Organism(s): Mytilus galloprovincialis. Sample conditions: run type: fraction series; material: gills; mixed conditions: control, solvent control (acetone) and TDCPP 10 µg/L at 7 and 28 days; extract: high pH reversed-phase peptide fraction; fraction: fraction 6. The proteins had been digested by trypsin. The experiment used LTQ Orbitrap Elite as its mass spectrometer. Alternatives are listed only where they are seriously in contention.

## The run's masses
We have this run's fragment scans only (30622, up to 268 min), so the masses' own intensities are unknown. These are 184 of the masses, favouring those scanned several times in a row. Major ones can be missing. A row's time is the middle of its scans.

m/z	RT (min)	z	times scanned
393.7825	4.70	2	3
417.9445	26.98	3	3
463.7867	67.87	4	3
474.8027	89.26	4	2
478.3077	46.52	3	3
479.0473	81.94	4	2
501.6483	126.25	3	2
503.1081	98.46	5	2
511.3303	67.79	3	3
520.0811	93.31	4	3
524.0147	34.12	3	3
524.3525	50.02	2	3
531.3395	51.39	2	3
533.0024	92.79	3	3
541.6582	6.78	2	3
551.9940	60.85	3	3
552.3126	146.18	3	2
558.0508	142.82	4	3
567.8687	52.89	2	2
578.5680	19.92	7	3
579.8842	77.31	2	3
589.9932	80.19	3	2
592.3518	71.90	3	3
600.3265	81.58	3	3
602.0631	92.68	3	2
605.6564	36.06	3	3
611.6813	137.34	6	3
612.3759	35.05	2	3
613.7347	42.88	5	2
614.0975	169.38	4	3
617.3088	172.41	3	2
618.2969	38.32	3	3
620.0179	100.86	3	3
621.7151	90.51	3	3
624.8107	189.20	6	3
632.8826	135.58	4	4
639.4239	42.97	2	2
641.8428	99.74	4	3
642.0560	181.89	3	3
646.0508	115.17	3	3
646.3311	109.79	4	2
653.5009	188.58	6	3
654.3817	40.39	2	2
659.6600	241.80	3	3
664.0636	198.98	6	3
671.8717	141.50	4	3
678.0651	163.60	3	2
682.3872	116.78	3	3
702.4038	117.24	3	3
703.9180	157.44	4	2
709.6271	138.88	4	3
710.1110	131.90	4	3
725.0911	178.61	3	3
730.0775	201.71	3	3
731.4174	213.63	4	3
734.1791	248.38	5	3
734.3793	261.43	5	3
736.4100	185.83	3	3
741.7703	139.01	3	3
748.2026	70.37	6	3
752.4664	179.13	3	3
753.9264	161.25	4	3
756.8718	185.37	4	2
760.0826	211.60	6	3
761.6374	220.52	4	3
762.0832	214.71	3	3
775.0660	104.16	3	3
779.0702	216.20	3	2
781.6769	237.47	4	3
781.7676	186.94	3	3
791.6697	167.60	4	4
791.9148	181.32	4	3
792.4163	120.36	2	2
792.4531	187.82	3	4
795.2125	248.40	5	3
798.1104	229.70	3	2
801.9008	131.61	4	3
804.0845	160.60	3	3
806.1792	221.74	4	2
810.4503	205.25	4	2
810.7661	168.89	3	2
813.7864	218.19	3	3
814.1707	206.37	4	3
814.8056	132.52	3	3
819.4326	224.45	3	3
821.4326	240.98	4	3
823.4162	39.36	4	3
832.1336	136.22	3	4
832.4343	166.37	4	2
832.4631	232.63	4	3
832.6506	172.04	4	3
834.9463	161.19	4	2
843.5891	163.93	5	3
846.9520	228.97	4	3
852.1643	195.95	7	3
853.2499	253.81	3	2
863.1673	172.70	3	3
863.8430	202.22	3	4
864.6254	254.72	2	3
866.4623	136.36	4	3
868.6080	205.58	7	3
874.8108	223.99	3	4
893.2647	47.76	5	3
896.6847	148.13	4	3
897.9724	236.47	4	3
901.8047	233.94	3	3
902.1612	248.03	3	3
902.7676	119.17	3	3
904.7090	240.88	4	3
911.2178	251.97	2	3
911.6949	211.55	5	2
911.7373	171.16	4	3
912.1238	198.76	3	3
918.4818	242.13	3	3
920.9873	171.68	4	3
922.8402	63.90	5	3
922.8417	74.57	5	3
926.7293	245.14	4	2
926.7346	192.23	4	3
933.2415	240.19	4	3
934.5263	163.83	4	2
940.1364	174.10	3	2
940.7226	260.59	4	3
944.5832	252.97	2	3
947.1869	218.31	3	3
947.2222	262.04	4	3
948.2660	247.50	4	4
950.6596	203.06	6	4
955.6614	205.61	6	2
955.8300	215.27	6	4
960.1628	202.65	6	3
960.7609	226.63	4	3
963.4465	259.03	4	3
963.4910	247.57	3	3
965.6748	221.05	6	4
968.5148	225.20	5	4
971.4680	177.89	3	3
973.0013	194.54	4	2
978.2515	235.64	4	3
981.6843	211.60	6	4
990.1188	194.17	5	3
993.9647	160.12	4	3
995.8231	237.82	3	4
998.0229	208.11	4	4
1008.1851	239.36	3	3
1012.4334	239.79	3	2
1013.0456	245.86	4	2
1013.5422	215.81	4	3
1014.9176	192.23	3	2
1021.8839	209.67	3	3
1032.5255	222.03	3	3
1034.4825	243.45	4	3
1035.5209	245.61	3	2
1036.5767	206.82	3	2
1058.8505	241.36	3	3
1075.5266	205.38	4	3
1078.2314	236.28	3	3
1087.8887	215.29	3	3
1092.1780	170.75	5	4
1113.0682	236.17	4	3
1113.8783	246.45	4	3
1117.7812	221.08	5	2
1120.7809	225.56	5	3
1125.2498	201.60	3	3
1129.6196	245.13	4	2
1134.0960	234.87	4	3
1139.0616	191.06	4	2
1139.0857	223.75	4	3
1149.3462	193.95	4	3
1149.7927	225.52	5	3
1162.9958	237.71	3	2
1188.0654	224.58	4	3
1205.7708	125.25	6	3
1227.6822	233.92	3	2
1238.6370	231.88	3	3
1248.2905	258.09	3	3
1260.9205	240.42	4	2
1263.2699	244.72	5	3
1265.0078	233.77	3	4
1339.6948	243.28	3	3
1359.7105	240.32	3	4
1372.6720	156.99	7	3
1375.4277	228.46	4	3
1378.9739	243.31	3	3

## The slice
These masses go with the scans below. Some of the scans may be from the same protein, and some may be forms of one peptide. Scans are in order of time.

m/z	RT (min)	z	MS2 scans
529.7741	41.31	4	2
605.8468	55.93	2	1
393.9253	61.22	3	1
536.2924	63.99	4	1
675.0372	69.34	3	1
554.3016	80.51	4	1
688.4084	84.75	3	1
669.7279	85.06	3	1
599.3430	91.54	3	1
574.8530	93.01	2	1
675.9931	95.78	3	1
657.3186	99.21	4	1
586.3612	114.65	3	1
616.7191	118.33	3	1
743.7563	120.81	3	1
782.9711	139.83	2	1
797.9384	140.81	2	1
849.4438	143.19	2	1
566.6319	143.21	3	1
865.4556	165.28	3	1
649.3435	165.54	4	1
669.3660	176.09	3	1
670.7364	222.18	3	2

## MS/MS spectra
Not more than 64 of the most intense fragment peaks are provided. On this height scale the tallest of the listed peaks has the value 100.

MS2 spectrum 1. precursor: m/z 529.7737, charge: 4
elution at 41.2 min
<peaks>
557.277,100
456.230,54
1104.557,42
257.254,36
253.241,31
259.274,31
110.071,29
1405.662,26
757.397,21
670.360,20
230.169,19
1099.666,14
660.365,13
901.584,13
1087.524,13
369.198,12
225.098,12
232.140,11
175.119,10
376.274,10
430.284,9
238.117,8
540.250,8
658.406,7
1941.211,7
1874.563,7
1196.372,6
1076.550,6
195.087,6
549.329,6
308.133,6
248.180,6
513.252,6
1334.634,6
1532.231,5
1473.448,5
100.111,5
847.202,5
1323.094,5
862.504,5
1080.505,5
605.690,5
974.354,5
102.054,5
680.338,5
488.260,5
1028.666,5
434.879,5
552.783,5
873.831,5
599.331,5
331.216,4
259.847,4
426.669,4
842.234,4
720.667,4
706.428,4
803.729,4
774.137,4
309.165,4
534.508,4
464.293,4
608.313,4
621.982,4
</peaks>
Candidate peptides: {"[+229.1629]-YRQPNSEPGTSITSHGR": "99%"}
Protein: Transglutaminase 1 (MGAL_10B017019, A0A8B6CK43)
Identified fragments: y1 175.119; y2 232.140; y3 369.198; y4 456.230; y5 557.277; y6 670.360; y7 757.397; b2 549.329; b6++ 488.260; b7 1104.557; b7++ 552.783; b10++ 680.338; y5-NH3 540.250; b3-NH3 660.365; b7-NH3 1087.524; int HG 195.087; int SH 225.098; immonium E 102.054; immonium H 110.071; cleaved tag 230.169

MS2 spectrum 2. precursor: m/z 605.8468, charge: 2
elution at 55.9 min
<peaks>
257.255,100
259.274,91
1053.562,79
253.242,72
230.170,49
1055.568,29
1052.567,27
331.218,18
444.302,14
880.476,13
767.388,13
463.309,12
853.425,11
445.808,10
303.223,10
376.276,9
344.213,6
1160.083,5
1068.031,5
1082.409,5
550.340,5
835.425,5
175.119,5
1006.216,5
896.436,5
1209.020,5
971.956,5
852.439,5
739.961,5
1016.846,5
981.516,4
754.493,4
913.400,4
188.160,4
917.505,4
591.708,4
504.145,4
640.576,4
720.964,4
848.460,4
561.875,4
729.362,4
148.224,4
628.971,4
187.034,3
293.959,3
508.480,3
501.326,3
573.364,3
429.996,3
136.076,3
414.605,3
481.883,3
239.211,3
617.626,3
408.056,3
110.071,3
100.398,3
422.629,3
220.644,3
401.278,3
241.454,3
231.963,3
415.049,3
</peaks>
Candidate peptides: {"[+229.1629]-TLGC[+57.0215]SSK[+229.1629]": "75%", "anything else": "25%"}
Protein: Uncharacterized protein (MGAL_10B052719, A0A8B6DFE7), if the peptide is right
Identified fragments: y1 376.276; y2 463.309; y3 550.340; y5 767.388; y6 880.476; b1 331.218; b2 444.302; b3 501.326; b6 835.425; a1 303.223; cleaved tag 230.170

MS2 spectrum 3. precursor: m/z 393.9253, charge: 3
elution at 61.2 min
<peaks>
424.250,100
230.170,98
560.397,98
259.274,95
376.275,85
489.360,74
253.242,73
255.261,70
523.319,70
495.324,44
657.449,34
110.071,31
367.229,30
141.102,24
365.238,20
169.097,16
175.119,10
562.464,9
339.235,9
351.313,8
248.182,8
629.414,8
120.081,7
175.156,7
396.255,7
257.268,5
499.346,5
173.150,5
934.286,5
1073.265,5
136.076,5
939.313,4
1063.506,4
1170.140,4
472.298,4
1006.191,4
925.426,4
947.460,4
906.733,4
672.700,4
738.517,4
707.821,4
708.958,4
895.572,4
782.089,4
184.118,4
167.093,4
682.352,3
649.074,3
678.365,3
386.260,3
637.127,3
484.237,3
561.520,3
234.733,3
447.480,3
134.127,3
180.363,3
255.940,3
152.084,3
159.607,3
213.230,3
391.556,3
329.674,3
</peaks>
Candidate peptides: {"[+229.1629]-HGVPALK[+229.1629]": "99%"}
Protein: SCP domain-containing protein (MGAL_10B029064, A0A8B6EJQ6)
Identified fragments: y1 376.275; y2 489.360; y3 560.397; y4 657.449; b1 367.229; b1++ 184.118; b2 424.250; b3 523.319; a1 339.235; a2 396.255; a3 495.324; int PA-CO 141.102; int PA 169.097; immonium H 110.071; cleaved tag 230.170

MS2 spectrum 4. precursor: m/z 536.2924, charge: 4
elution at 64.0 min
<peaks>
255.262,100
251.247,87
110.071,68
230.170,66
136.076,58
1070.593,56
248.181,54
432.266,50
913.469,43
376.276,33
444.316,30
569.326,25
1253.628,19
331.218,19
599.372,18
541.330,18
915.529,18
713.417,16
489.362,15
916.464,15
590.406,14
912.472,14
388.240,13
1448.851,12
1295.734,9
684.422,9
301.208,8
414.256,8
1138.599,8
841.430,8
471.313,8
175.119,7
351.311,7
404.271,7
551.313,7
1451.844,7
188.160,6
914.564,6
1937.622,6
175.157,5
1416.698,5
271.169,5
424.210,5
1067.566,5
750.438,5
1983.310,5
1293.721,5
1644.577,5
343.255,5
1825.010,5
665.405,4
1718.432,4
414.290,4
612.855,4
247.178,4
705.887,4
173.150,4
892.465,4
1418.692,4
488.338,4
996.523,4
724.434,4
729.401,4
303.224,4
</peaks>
Candidate peptides: unknown

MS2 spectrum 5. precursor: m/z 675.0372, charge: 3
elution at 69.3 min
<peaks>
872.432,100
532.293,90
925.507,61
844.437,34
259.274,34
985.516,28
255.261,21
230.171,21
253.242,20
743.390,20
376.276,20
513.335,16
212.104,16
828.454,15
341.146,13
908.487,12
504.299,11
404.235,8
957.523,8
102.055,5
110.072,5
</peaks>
Candidate peptides: {"[+229.1629]-SSQPNEILPSNNHK[+229.1629]": "99%"}
Protein: SCP domain-containing protein (MGAL_10B029064, A0A8B6EJQ6)
Identified fragments: y1 376.276; y2 513.335; y5 828.454; y6 925.507; b2 404.235; b3 532.293; b5 743.390; b6 872.432; b7 985.516; y6-NH3 908.487; a3 504.299; a6 844.437; a7 957.523; int PN 212.104; int PNE 341.146; immonium E 102.055; immonium H 110.072; cleaved tag 230.171

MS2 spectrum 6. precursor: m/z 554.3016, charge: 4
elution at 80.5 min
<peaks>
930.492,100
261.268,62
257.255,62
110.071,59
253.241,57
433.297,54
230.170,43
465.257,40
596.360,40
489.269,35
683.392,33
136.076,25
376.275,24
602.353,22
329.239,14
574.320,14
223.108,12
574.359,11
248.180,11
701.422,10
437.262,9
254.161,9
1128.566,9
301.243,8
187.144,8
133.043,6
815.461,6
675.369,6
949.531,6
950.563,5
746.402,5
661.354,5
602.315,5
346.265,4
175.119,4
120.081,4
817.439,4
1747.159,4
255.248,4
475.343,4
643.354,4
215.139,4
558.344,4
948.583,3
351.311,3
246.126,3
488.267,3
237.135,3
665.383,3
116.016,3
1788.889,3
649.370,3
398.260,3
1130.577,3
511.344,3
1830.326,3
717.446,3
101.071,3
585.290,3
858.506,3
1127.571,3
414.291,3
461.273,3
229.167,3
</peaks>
Candidate peptides: {"[+229.1629]-VC[+57.0215]LVNDPRPNHSYGK[+229.1629]": "99%"}
Protein: Bleomycin hydrolase (MGAL_10B074276, A0A8B6C004)
Identified fragments: y1 376.275; y2 433.297; y3 596.360; y4 683.392; b1 329.239; b2 489.269; b3 602.353; b4 701.422; b5 815.461; b6 930.492; y4-H2O 665.383; a1 301.243; a2 461.273; a3 574.359; int PR 254.161; int PRPN 465.257; int PRPNH 602.315; immonium H 110.071; immonium C(cam) 133.043; immonium Y 136.076; cleaved tag 230.170
Another precursor seems to contribute: [+229.1629]-ALC[+57.0215]TAAQNQVK[+229.1629], 3+, precursor 554.65. Ions: b2 414.291; y2 475.343; b3 574.320; b4 675.369; y4 717.446; b5 746.402; b6 817.439

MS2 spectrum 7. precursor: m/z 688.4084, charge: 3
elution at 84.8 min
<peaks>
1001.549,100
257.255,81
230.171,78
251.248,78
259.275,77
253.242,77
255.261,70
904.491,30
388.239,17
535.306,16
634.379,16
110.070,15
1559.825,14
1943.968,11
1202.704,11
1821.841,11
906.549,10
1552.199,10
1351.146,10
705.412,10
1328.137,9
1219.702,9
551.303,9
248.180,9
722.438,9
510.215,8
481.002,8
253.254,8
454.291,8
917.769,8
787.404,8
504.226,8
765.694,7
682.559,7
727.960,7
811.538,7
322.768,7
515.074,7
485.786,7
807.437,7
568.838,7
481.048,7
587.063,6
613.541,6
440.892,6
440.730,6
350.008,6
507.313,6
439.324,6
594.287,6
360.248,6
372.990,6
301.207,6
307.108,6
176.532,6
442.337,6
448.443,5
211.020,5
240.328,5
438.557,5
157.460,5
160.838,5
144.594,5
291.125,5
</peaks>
Candidate peptides: {"[+229.1629]-SAFVAK[+229.1629]PPSEQSK[+229.1629]": "99%"}
Protein: Uncharacterized protein (MGAL_10B092279A, A0A8B6EYB0)
Identified fragments: y5 807.437; y6 904.491; y7 1001.549; b2 388.239; b3 535.306; b4 634.379; b5 705.412; a2 360.248; a3 507.313; cleaved tag 230.171

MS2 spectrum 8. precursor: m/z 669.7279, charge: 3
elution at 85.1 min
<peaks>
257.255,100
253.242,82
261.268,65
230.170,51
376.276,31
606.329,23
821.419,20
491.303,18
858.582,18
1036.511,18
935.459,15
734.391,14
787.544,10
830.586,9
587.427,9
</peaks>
Candidate peptides: {"[+229.1629]-K[+229.1629]LSAITNSQDDK[+229.1629]": "99%"}
Protein: Transglutaminase 1 (MGAL_10B017019, A0A8B6CK43)
Identified fragments: y1 376.276; y2 491.303; y3 606.329; y4 734.391; y5 821.419; y6 935.459; y7 1036.511; b1 587.427; b3 787.544; b4 858.582; a4 830.586; cleaved tag 230.170

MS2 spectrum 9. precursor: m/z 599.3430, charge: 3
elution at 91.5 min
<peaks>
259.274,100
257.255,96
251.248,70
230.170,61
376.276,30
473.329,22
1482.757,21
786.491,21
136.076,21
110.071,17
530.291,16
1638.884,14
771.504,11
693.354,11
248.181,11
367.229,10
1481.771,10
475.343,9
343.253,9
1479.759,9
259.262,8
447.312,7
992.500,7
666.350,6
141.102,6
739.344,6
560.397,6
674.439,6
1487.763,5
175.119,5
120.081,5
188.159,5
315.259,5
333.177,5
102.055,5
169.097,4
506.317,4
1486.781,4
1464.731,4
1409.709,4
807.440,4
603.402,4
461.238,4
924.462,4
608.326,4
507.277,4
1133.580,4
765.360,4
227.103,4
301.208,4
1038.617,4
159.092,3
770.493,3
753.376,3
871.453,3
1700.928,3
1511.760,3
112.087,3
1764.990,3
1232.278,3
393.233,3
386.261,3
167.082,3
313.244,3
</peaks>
Candidate peptides: {"[+229.1629]-LYC[+57.0215]STRPELAK[+229.1629]": "99%"}
Protein: G protein-coupled receptor kinase (MGAL_10B043638, A0A8B6DNJ4)
Identified fragments: y1 376.276; y2 447.312; y3 560.397; y5 786.491; b1 343.253; b2 506.317; b3 666.350; b4 753.376; a1 315.259; immonium E 102.055; immonium R-NH3 112.087; immonium Y 136.076; cleaved tag 230.170
Another precursor seems to contribute: [+229.1629]-HYYLADEAQVK[+229.1629], 3+, precursor 599.00. Ions: y2 475.343; b2 530.291; y3 603.402; y4 674.439; b3 693.354; b6 992.500

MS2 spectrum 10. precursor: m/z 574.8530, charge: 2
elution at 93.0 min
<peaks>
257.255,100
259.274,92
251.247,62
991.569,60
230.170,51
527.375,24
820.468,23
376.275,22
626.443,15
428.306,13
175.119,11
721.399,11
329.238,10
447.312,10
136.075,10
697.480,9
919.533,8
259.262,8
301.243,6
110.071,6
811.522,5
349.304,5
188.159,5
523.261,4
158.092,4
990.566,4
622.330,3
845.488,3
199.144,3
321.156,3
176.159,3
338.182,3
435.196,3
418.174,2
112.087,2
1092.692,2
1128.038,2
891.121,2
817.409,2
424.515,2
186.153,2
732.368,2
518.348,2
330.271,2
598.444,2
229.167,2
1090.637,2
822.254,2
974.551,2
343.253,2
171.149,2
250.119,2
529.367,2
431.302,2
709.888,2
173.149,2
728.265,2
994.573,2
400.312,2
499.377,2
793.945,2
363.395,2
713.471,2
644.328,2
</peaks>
Candidate peptides: {"[+229.1629]-VVVVANYR": "99%"}
Protein: SCP domain-containing protein (MGAL_10B029064, A0A8B6EJQ6)
Identified fragments: y1 175.119; y2 338.182; y4 523.261; y5 622.330; y6 721.399; y7 820.468; b1 329.238; b2 428.306; b3 527.375; b4 626.443; b5 697.480; b6 811.522; y1-NH3 158.092; y2-NH3 321.156; y3-NH3 435.196; a1 301.243; a2 400.312; a3 499.377; a4 598.444; immonium R-NH3 112.087; immonium Y 136.075; cleaved tag 230.170

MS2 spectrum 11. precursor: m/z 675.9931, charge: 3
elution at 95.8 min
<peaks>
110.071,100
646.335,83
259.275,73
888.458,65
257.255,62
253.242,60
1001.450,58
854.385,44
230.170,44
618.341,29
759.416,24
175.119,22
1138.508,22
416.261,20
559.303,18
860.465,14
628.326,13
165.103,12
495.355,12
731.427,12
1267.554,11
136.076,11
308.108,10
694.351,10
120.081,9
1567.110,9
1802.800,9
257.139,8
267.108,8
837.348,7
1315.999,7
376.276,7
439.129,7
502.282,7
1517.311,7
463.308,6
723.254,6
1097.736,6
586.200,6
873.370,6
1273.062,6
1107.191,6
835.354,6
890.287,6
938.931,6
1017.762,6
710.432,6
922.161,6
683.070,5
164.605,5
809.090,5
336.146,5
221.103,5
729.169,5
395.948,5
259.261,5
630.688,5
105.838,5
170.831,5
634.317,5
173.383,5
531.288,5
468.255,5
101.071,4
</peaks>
Candidate peptides: {"[+229.1629]-GQSGSIEHFC[+57.0215]YDIQR": "99%"}
Protein: a variant or close relative of Transglutaminase 1 (MGAL_10B017019, A0A8B6CK43)
Identified fragments: y1 175.119; y3 416.261; y4 531.288; y5 694.351; y6 854.385; y7 1001.450; y8 1138.508; y9 1267.554; b3 502.282; b4 559.303; b5 646.335; b6 759.416; b7 888.458; y4-H2O++ 257.139; y6-NH3 837.348; b5-H2O 628.326; a5 618.341; a6 731.427; a7 860.465; int EH 267.108; int FC[+57.0215] 308.108; int C[+57.0215]YD 439.129; int FC[+57.0215]YD 586.200; immonium Q 101.071; immonium H 110.071; immonium F 120.081; immonium Y 136.076; cleaved tag 230.170

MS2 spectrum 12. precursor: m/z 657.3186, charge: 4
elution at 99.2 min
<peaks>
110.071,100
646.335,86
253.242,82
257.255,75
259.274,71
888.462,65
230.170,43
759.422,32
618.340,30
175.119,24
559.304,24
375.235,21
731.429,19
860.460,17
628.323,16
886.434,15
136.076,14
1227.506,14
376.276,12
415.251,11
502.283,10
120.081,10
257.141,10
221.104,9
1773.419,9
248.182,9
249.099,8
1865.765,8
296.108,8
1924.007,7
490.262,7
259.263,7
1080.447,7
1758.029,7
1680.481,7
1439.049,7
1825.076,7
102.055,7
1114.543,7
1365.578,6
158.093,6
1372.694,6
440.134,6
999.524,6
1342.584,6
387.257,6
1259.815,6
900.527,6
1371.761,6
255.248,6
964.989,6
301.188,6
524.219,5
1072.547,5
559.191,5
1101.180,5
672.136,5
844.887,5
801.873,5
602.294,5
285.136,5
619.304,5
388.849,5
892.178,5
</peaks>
Relative to scan 11, the neutral mass is about 600.29 Da heavier. The peaks in common include that scan's b3, b4, b5, b6, b7 and y1.
Candidate peptides: {"[+229.1629]-GQSGSIEHFC[+57.0215]YDIQREDVTR": "99%"}
Protein: a variant or close relative of Transglutaminase 1 (MGAL_10B017019, A0A8B6CK43)
Identified fragments: y1 175.119; y3 375.235; y4 490.262; y5 619.304; b2 415.251; b3 502.283; b4 559.304; b5 646.335; b6 759.422; b7 888.462; y1-NH3 158.093; y7-NH3 886.434; y8-NH3 999.524; y9-NH3 1114.543; b5-H2O 628.323; a2 387.257; a5 618.340; a6 731.429; int HF-CO 257.141; int HF 285.136; immonium E 102.055; immonium H 110.071; immonium F 120.081; immonium Y 136.076; cleaved tag 230.170

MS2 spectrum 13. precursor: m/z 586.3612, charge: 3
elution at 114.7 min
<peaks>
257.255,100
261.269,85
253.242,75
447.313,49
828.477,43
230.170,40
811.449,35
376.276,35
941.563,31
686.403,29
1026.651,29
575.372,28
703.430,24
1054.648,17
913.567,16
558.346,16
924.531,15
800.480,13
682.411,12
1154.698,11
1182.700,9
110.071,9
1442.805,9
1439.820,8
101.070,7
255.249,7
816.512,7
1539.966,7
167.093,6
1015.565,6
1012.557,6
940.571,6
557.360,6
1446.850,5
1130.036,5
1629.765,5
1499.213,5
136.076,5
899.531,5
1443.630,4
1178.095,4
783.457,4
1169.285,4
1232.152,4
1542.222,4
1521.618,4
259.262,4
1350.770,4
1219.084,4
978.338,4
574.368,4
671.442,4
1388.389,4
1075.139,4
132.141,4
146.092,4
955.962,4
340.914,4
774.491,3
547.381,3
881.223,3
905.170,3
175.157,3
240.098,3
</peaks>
Candidate peptides: {"[+229.1629]-LRAEELLQQAK[+229.1629]": "99%"}
Protein: phosphatidylinositol-3,4,5-trisphosphate 5-phosphatase (MGAL_10B061752, A0A8B6HDW2)
Identified fragments: y1 376.276; y2 447.313; y3 575.372; y4 703.430; y5 816.512; b5 828.477; b6 941.563; b7 1054.648; b8 1182.700; y3-H2O 557.360; y3-NH3 558.346; y4-NH3 686.403; b4-NH3 682.411; b5-NH3 811.449; b6-NH3 924.531; a5 800.480; a6 913.567; a7 1026.651; immonium Q 101.070; cleaved tag 230.170

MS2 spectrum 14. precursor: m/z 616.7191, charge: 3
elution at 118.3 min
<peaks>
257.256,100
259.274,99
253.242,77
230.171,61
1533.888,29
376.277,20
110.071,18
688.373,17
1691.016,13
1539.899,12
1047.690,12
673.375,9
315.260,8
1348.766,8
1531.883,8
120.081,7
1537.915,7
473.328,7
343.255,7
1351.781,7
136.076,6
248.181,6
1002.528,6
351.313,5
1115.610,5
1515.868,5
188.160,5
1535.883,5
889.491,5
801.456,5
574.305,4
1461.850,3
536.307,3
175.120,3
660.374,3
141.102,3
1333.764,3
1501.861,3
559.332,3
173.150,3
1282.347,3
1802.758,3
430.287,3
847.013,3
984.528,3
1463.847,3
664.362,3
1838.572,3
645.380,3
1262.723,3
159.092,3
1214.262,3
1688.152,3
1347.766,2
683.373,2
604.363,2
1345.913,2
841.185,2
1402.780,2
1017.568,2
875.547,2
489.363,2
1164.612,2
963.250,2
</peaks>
Candidate peptides: {"[+229.1629]-LSEEISNLK[+229.1629]K[+229.1629]": "90%"}
Protein: Leucine-rich repeat flightless-interacting protein 2 (MGAL_10B093746, A0A8B6DWI0)
Identified fragments: y1 376.277; y5 1047.690; b1 343.255; b2 430.287; b3 559.332; b4 688.373; b5 801.456; b7 1002.528; b8 1115.610; b7-H2O 984.528; a1 315.260; a4 660.374; cleaved tag 230.171

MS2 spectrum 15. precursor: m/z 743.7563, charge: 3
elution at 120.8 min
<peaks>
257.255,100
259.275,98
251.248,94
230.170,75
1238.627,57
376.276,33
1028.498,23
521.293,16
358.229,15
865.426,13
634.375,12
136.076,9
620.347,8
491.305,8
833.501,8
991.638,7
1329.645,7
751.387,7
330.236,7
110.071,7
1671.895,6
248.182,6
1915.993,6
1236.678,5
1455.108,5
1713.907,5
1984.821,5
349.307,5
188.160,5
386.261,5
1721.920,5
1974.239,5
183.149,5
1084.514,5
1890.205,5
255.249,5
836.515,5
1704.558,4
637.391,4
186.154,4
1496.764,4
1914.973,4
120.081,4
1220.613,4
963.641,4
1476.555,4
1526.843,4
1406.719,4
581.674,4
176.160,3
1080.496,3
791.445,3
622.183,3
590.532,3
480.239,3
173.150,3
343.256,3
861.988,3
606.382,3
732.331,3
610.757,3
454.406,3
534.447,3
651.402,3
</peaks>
Candidate peptides: {"[+229.1629]-QYIK[+229.1629]PIYNMEDK[+229.1629]": "99%"}
Protein: Bleomycin hydrolase (MGAL_10B074276, A0A8B6C004)
Identified fragments: y1 376.276; y2 491.305; y3 620.347; y4 751.387; y5 865.426; y6 1028.498; y8 1238.627; b1 358.229; b2 521.293; b3 634.375; b4 991.638; y8-H2O 1220.613; b10-NH3 1721.920; a1 330.236; a3 606.382; a4 963.641; immonium Y 136.076; cleaved tag 230.170

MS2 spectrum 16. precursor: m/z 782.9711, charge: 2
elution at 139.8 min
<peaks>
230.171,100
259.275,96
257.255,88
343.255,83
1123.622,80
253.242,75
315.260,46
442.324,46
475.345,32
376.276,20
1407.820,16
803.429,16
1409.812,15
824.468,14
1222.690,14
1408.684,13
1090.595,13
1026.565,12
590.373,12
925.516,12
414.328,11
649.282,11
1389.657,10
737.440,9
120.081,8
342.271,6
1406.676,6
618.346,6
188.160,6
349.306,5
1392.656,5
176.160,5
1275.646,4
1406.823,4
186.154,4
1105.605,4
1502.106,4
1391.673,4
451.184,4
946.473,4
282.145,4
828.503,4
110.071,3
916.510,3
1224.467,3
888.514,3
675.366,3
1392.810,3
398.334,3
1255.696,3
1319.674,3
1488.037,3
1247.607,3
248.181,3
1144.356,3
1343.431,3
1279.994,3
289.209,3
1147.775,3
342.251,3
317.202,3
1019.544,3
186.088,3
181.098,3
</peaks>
Candidate peptides: {"[+229.1629]-IVPTTSFDVK[+229.1629]": "99%"}
Protein: phosphatidylinositol-3,4,5-trisphosphate 5-phosphatase (MGAL_10B061752, A0A8B6HDW2)
Identified fragments: y1 376.276; y2 475.345; y3 590.373; y4 737.440; y5 824.468; y6 925.516; y7 1026.565; y8 1123.622; y9 1222.690; b1 343.255; b2 442.324; b6 828.503; b8 1090.595; y8-H2O 1105.605; a1 315.260; a2 414.328; int TSFD 451.184; int PTTSFD 649.282; immonium F 120.081; cleaved tag 230.171

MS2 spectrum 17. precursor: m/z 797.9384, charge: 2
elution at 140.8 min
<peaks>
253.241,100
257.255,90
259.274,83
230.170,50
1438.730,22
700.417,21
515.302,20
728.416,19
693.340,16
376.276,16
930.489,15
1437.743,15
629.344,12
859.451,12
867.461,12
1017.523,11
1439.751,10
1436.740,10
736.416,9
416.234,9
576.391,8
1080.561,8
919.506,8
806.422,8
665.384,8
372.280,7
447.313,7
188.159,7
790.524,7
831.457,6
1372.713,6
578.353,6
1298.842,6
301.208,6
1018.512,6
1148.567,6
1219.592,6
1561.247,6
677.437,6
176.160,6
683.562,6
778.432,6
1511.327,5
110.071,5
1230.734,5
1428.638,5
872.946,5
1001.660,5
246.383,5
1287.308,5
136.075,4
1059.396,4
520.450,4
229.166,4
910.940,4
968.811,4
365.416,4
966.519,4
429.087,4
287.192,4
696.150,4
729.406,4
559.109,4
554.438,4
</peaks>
Candidate peptides: {"[+229.1629]-GLDNVMASMAK[+229.1629]": "99%"}
Protein: Long-chain-acyl-CoA dehydrogenase (MGAL_10B011038, A0A8B6FHR5)
Identified fragments: y1 376.276; y2 447.313; y3 578.353; y4 665.384; y5 736.416; y6 867.461; y7 966.519; y8 1080.561; b1 287.192; b3 515.302; b4 629.344; b5 728.416; b6 859.451; b7 930.489; b8 1017.523; b9 1148.567; b10 1219.592; a2 372.280; a5 700.417; a6 831.457; cleaved tag 230.170
Another precursor seems to contribute: [+229.1629]-ADYNLLTTVK[+229.1629], 2+, precursor 798.47. Ions: b2 416.234; y3 576.391; y4 677.437; b4 693.340; y5 790.524; b5 806.422; b6 919.506

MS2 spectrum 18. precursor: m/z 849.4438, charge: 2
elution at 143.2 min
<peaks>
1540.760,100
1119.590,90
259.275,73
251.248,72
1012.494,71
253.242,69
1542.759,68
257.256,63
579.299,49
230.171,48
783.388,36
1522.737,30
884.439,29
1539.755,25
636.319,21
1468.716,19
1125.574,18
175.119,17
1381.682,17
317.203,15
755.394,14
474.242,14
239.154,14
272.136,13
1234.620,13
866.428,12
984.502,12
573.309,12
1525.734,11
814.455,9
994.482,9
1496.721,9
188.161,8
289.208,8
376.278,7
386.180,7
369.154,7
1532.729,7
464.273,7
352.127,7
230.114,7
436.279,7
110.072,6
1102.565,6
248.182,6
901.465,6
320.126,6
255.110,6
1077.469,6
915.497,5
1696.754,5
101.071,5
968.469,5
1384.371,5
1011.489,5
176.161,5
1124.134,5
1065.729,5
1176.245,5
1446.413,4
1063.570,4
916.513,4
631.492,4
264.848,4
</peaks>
Candidate peptides: {"[+229.1629]-SFDGFTQIVANNR": "99%"}
Protein: Cilia- and flagella-associated protein 126 (MGAL_10B037626, A0A8B6HJY0)
Identified fragments: y1 175.119; y4 474.242; y5 573.309; y7 814.455; y8 915.497; y10 1119.590; y11 1234.620; y12 1381.682; b1 317.203; b2 464.273; b3 579.299; b4 636.319; b5 783.388; b6 884.439; b7 1012.494; b8 1125.574; y2-NH3 272.136; y3-NH3 386.180; y10-NH3 1102.565; b6-H2O 866.428; b7-H2O 994.482; a1 289.208; a2 436.279; a5 755.394; a7 984.502; int FDG 320.126; immonium Q 101.071; cleaved tag 230.171

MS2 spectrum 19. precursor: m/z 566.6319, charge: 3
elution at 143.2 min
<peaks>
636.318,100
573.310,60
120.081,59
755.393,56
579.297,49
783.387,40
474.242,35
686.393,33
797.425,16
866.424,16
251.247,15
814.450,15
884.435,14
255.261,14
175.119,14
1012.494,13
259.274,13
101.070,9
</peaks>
The same neutral mass as scan 18, in a different charge state and at about the same time. The peaks in common include scan 18's b4, b5, b6, b7, y1, y4, y5 and y7.
Candidate peptides: {"[+229.1629]-SFDGFTQIVANNR": "99%"}
Protein: Cilia- and flagella-associated protein 126 (MGAL_10B037626, A0A8B6HJY0)
Identified fragments: y1 175.119; y4 474.242; y5 573.310; y6 686.393; y7 814.450; b3 579.297; b4 636.318; b5 783.387; b6 884.435; b7 1012.494; y7-NH3 797.425; b6-H2O 866.424; a5 755.393; immonium Q 101.070; immonium F 120.081

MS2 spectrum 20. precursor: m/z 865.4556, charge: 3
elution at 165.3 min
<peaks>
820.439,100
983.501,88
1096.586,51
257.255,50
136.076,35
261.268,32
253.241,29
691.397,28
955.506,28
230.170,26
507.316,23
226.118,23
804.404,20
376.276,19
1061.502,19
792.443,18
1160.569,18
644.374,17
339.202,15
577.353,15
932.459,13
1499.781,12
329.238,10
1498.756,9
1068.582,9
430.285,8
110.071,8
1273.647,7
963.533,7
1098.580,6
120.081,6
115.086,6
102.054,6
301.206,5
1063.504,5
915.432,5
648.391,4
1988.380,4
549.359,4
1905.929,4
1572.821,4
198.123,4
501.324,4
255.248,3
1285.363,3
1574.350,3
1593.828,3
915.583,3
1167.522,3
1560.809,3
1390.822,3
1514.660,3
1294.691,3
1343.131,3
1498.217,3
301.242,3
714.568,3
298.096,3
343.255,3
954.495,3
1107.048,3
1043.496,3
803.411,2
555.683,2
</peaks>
Candidate peptides: {"[+229.1629]-VTFNEYLPQLVEQC[+57.0215]HMK[+229.1629]": "99%"}
Protein: Transglutaminase 1 (MGAL_10B017019, A0A8B6CK43)
Identified fragments: y1 376.276; y2 507.316; y3 644.374; y4 804.404; y5 932.459; y6 1061.502; y7 1160.569; y8 1273.647; y10 1498.756; b1 329.238; b2 430.285; b3 577.353; b4 691.397; b5 820.439; b6 983.501; b7 1096.586; y5-NH3 915.432; y6-H2O 1043.496; y11-H2O 1593.828; b5-NH3 803.411; a1 301.242; a3 549.359; a5 792.443; a6 955.506; int PQ-CO 198.123; int PQ 226.118; int C[+57.0215]H 298.096; int LPQ 339.202; immonium E 102.054; immonium H 110.071; immonium F 120.081; immonium Y 136.076; cleaved tag 230.170

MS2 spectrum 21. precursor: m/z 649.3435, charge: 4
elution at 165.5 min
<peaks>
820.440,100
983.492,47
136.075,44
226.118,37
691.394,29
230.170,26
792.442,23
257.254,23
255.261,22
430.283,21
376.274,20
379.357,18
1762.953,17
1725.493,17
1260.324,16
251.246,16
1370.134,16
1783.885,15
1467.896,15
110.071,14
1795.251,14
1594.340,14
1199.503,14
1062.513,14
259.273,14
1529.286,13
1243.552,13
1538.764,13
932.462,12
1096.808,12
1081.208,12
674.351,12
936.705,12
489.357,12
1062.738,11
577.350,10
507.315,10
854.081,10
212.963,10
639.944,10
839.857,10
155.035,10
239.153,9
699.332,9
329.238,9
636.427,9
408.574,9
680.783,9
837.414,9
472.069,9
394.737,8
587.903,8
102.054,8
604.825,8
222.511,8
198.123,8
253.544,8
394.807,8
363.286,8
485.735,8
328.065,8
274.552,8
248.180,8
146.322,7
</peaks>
Same neutral mass as scan 20, at another charge and at about the same time. The peaks in common include that scan's b2, b3, b4, b5, b6, y1, y2 and y5.
Candidate peptides: {"[+229.1629]-VTFNEYLPQLVEQC[+57.0215]HMK[+229.1629]": "99%"}
Protein: Transglutaminase 1 (MGAL_10B017019, A0A8B6CK43)
Identified fragments: y1 376.274; y2 507.315; y5 932.462; b1 329.238; b2 430.283; b3 577.350; b4 691.394; b5 820.440; b6 983.492; a5 792.442; immonium E 102.054; immonium H 110.071; immonium Y 136.075; cleaved tag 230.170

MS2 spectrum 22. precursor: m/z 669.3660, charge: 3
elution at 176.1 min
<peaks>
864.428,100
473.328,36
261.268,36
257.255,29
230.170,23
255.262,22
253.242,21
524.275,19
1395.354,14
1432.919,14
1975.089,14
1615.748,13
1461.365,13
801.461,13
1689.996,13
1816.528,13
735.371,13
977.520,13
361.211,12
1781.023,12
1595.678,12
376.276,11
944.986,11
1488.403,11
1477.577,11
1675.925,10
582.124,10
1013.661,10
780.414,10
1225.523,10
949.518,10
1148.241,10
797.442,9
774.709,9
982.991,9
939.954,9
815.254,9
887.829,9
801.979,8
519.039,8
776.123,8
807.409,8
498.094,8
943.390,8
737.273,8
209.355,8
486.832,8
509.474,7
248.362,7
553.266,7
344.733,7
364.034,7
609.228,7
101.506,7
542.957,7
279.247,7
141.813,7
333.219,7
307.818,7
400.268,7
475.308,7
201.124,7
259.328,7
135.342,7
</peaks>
Candidate peptides: {"[+229.1629]-MYPWGIVEVDNPK[+229.1629]": "99%"}
Protein: Septin (MGAL_10B031471, A0A8B6ET38)
Identified fragments: y1 376.276; y2 473.328; y5 801.461; b1 361.211; b2 524.275; b4 807.409; b5 864.428; b6 977.520; a1 333.219; a6 949.518; cleaved tag 230.170

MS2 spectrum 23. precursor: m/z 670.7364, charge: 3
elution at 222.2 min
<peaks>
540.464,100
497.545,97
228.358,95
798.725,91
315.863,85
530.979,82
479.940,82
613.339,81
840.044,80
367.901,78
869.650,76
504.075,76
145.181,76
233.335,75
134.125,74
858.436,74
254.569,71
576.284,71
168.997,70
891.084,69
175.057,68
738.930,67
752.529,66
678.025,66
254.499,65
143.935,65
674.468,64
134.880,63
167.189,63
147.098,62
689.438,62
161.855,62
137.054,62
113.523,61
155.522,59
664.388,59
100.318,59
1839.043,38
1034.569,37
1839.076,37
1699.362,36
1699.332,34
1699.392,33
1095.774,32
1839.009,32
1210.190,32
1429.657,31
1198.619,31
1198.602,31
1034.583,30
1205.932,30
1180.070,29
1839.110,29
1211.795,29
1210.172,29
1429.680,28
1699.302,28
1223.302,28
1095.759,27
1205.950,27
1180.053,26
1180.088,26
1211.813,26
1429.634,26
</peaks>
Candidate peptides: no reliable match

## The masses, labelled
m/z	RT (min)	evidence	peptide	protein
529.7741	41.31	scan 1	[+229.1629]-YRQPNSEPGTSITSHGR	Transglutaminase 1 (A0A8B6CK43)
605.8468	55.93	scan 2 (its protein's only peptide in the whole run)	[+229.1629]-TLGC[+57.0215]SSK[+229.1629] (uncertain)	Uncharacterized protein (A0A8B6DFE7), if the peptide is right (rests on one peptide)
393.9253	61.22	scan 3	[+229.1629]-HGVPALK[+229.1629]	SCP domain-containing protein (A0A8B6EJQ6)
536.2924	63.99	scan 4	not assigned	-
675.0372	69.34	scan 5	[+229.1629]-SSQPNEILPSNNHK[+229.1629]	SCP domain-containing protein (A0A8B6EJQ6)
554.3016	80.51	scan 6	[+229.1629]-VC[+57.0215]LVNDPRPNHSYGK[+229.1629]	Bleomycin hydrolase (A0A8B6C004)
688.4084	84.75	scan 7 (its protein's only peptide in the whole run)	[+229.1629]-SAFVAK[+229.1629]PPSEQSK[+229.1629]	Uncharacterized protein (A0A8B6EYB0) (rests on one peptide)
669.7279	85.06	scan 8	[+229.1629]-K[+229.1629]LSAITNSQDDK[+229.1629]	Transglutaminase 1 (A0A8B6CK43)
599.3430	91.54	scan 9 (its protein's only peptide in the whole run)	[+229.1629]-LYC[+57.0215]STRPELAK[+229.1629]	G protein-coupled receptor kinase (A0A8B6DNJ4) (rests on one peptide)
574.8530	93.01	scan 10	[+229.1629]-VVVVANYR	SCP domain-containing protein (A0A8B6EJQ6)
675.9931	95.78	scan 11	[+229.1629]-GQSGSIEHFC[+57.0215]YDIQR	a variant or close relative of Transglutaminase 1 (A0A8B6CK43)
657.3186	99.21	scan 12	[+229.1629]-GQSGSIEHFC[+57.0215]YDIQREDVTR	a variant or close relative of Transglutaminase 1 (A0A8B6CK43)
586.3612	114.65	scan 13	[+229.1629]-LRAEELLQQAK[+229.1629]	phosphatidylinositol-3,4,5-trisphosphate 5-phosphatase (A0A8B6HDW2)
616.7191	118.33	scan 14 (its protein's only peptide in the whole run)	[+229.1629]-LSEEISNLK[+229.1629]K[+229.1629]	Leucine-rich repeat flightless-interacting protein 2 (A0A8B6DWI0) (rests on one peptide)
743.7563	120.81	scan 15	[+229.1629]-QYIK[+229.1629]PIYNMEDK[+229.1629]	Bleomycin hydrolase (A0A8B6C004)
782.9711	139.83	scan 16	[+229.1629]-IVPTTSFDVK[+229.1629]	phosphatidylinositol-3,4,5-trisphosphate 5-phosphatase (A0A8B6HDW2)
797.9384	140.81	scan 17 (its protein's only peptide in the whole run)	[+229.1629]-GLDNVMASMAK[+229.1629]	Long-chain-acyl-CoA dehydrogenase (A0A8B6FHR5) (rests on one peptide)
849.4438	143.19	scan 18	[+229.1629]-SFDGFTQIVANNR	Cilia- and flagella-associated protein 126 (A0A8B6HJY0)
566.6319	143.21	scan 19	[+229.1629]-SFDGFTQIVANNR	Cilia- and flagella-associated protein 126 (A0A8B6HJY0)
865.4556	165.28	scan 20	[+229.1629]-VTFNEYLPQLVEQC[+57.0215]HMK[+229.1629]	Transglutaminase 1 (A0A8B6CK43)
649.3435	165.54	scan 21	[+229.1629]-VTFNEYLPQLVEQC[+57.0215]HMK[+229.1629]	Transglutaminase 1 (A0A8B6CK43)
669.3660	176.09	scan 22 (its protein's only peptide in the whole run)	[+229.1629]-MYPWGIVEVDNPK[+229.1629]	Septin (A0A8B6ET38) (rests on one peptide)
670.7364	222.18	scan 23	not assigned	-

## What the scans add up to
- Scans 1, 8, 11, 12, 20 and 21: 5 peptides of Transglutaminase 1 (MGAL_10B017019, A0A8B6CK43) or of its close relatives.
- Scans 3, 5 and 10: 3 peptides of SCP domain-containing protein (MGAL_10B029064, A0A8B6EJQ6). These scans cover residues 88-101, 133-139 and 246-253 of its 270 residues.
- Scans 6 and 15: 2 peptides of Bleomycin hydrolase (MGAL_10B074276, A0A8B6C004). These scans cover residues 256-282 of its 454 residues.
- Scans 13 and 16: 2 peptides of phosphatidylinositol-3,4,5-trisphosphate 5-phosphatase (MGAL_10B061752, A0A8B6HDW2). These scans cover residues 65-75 and 359-368 of its 1039 residues.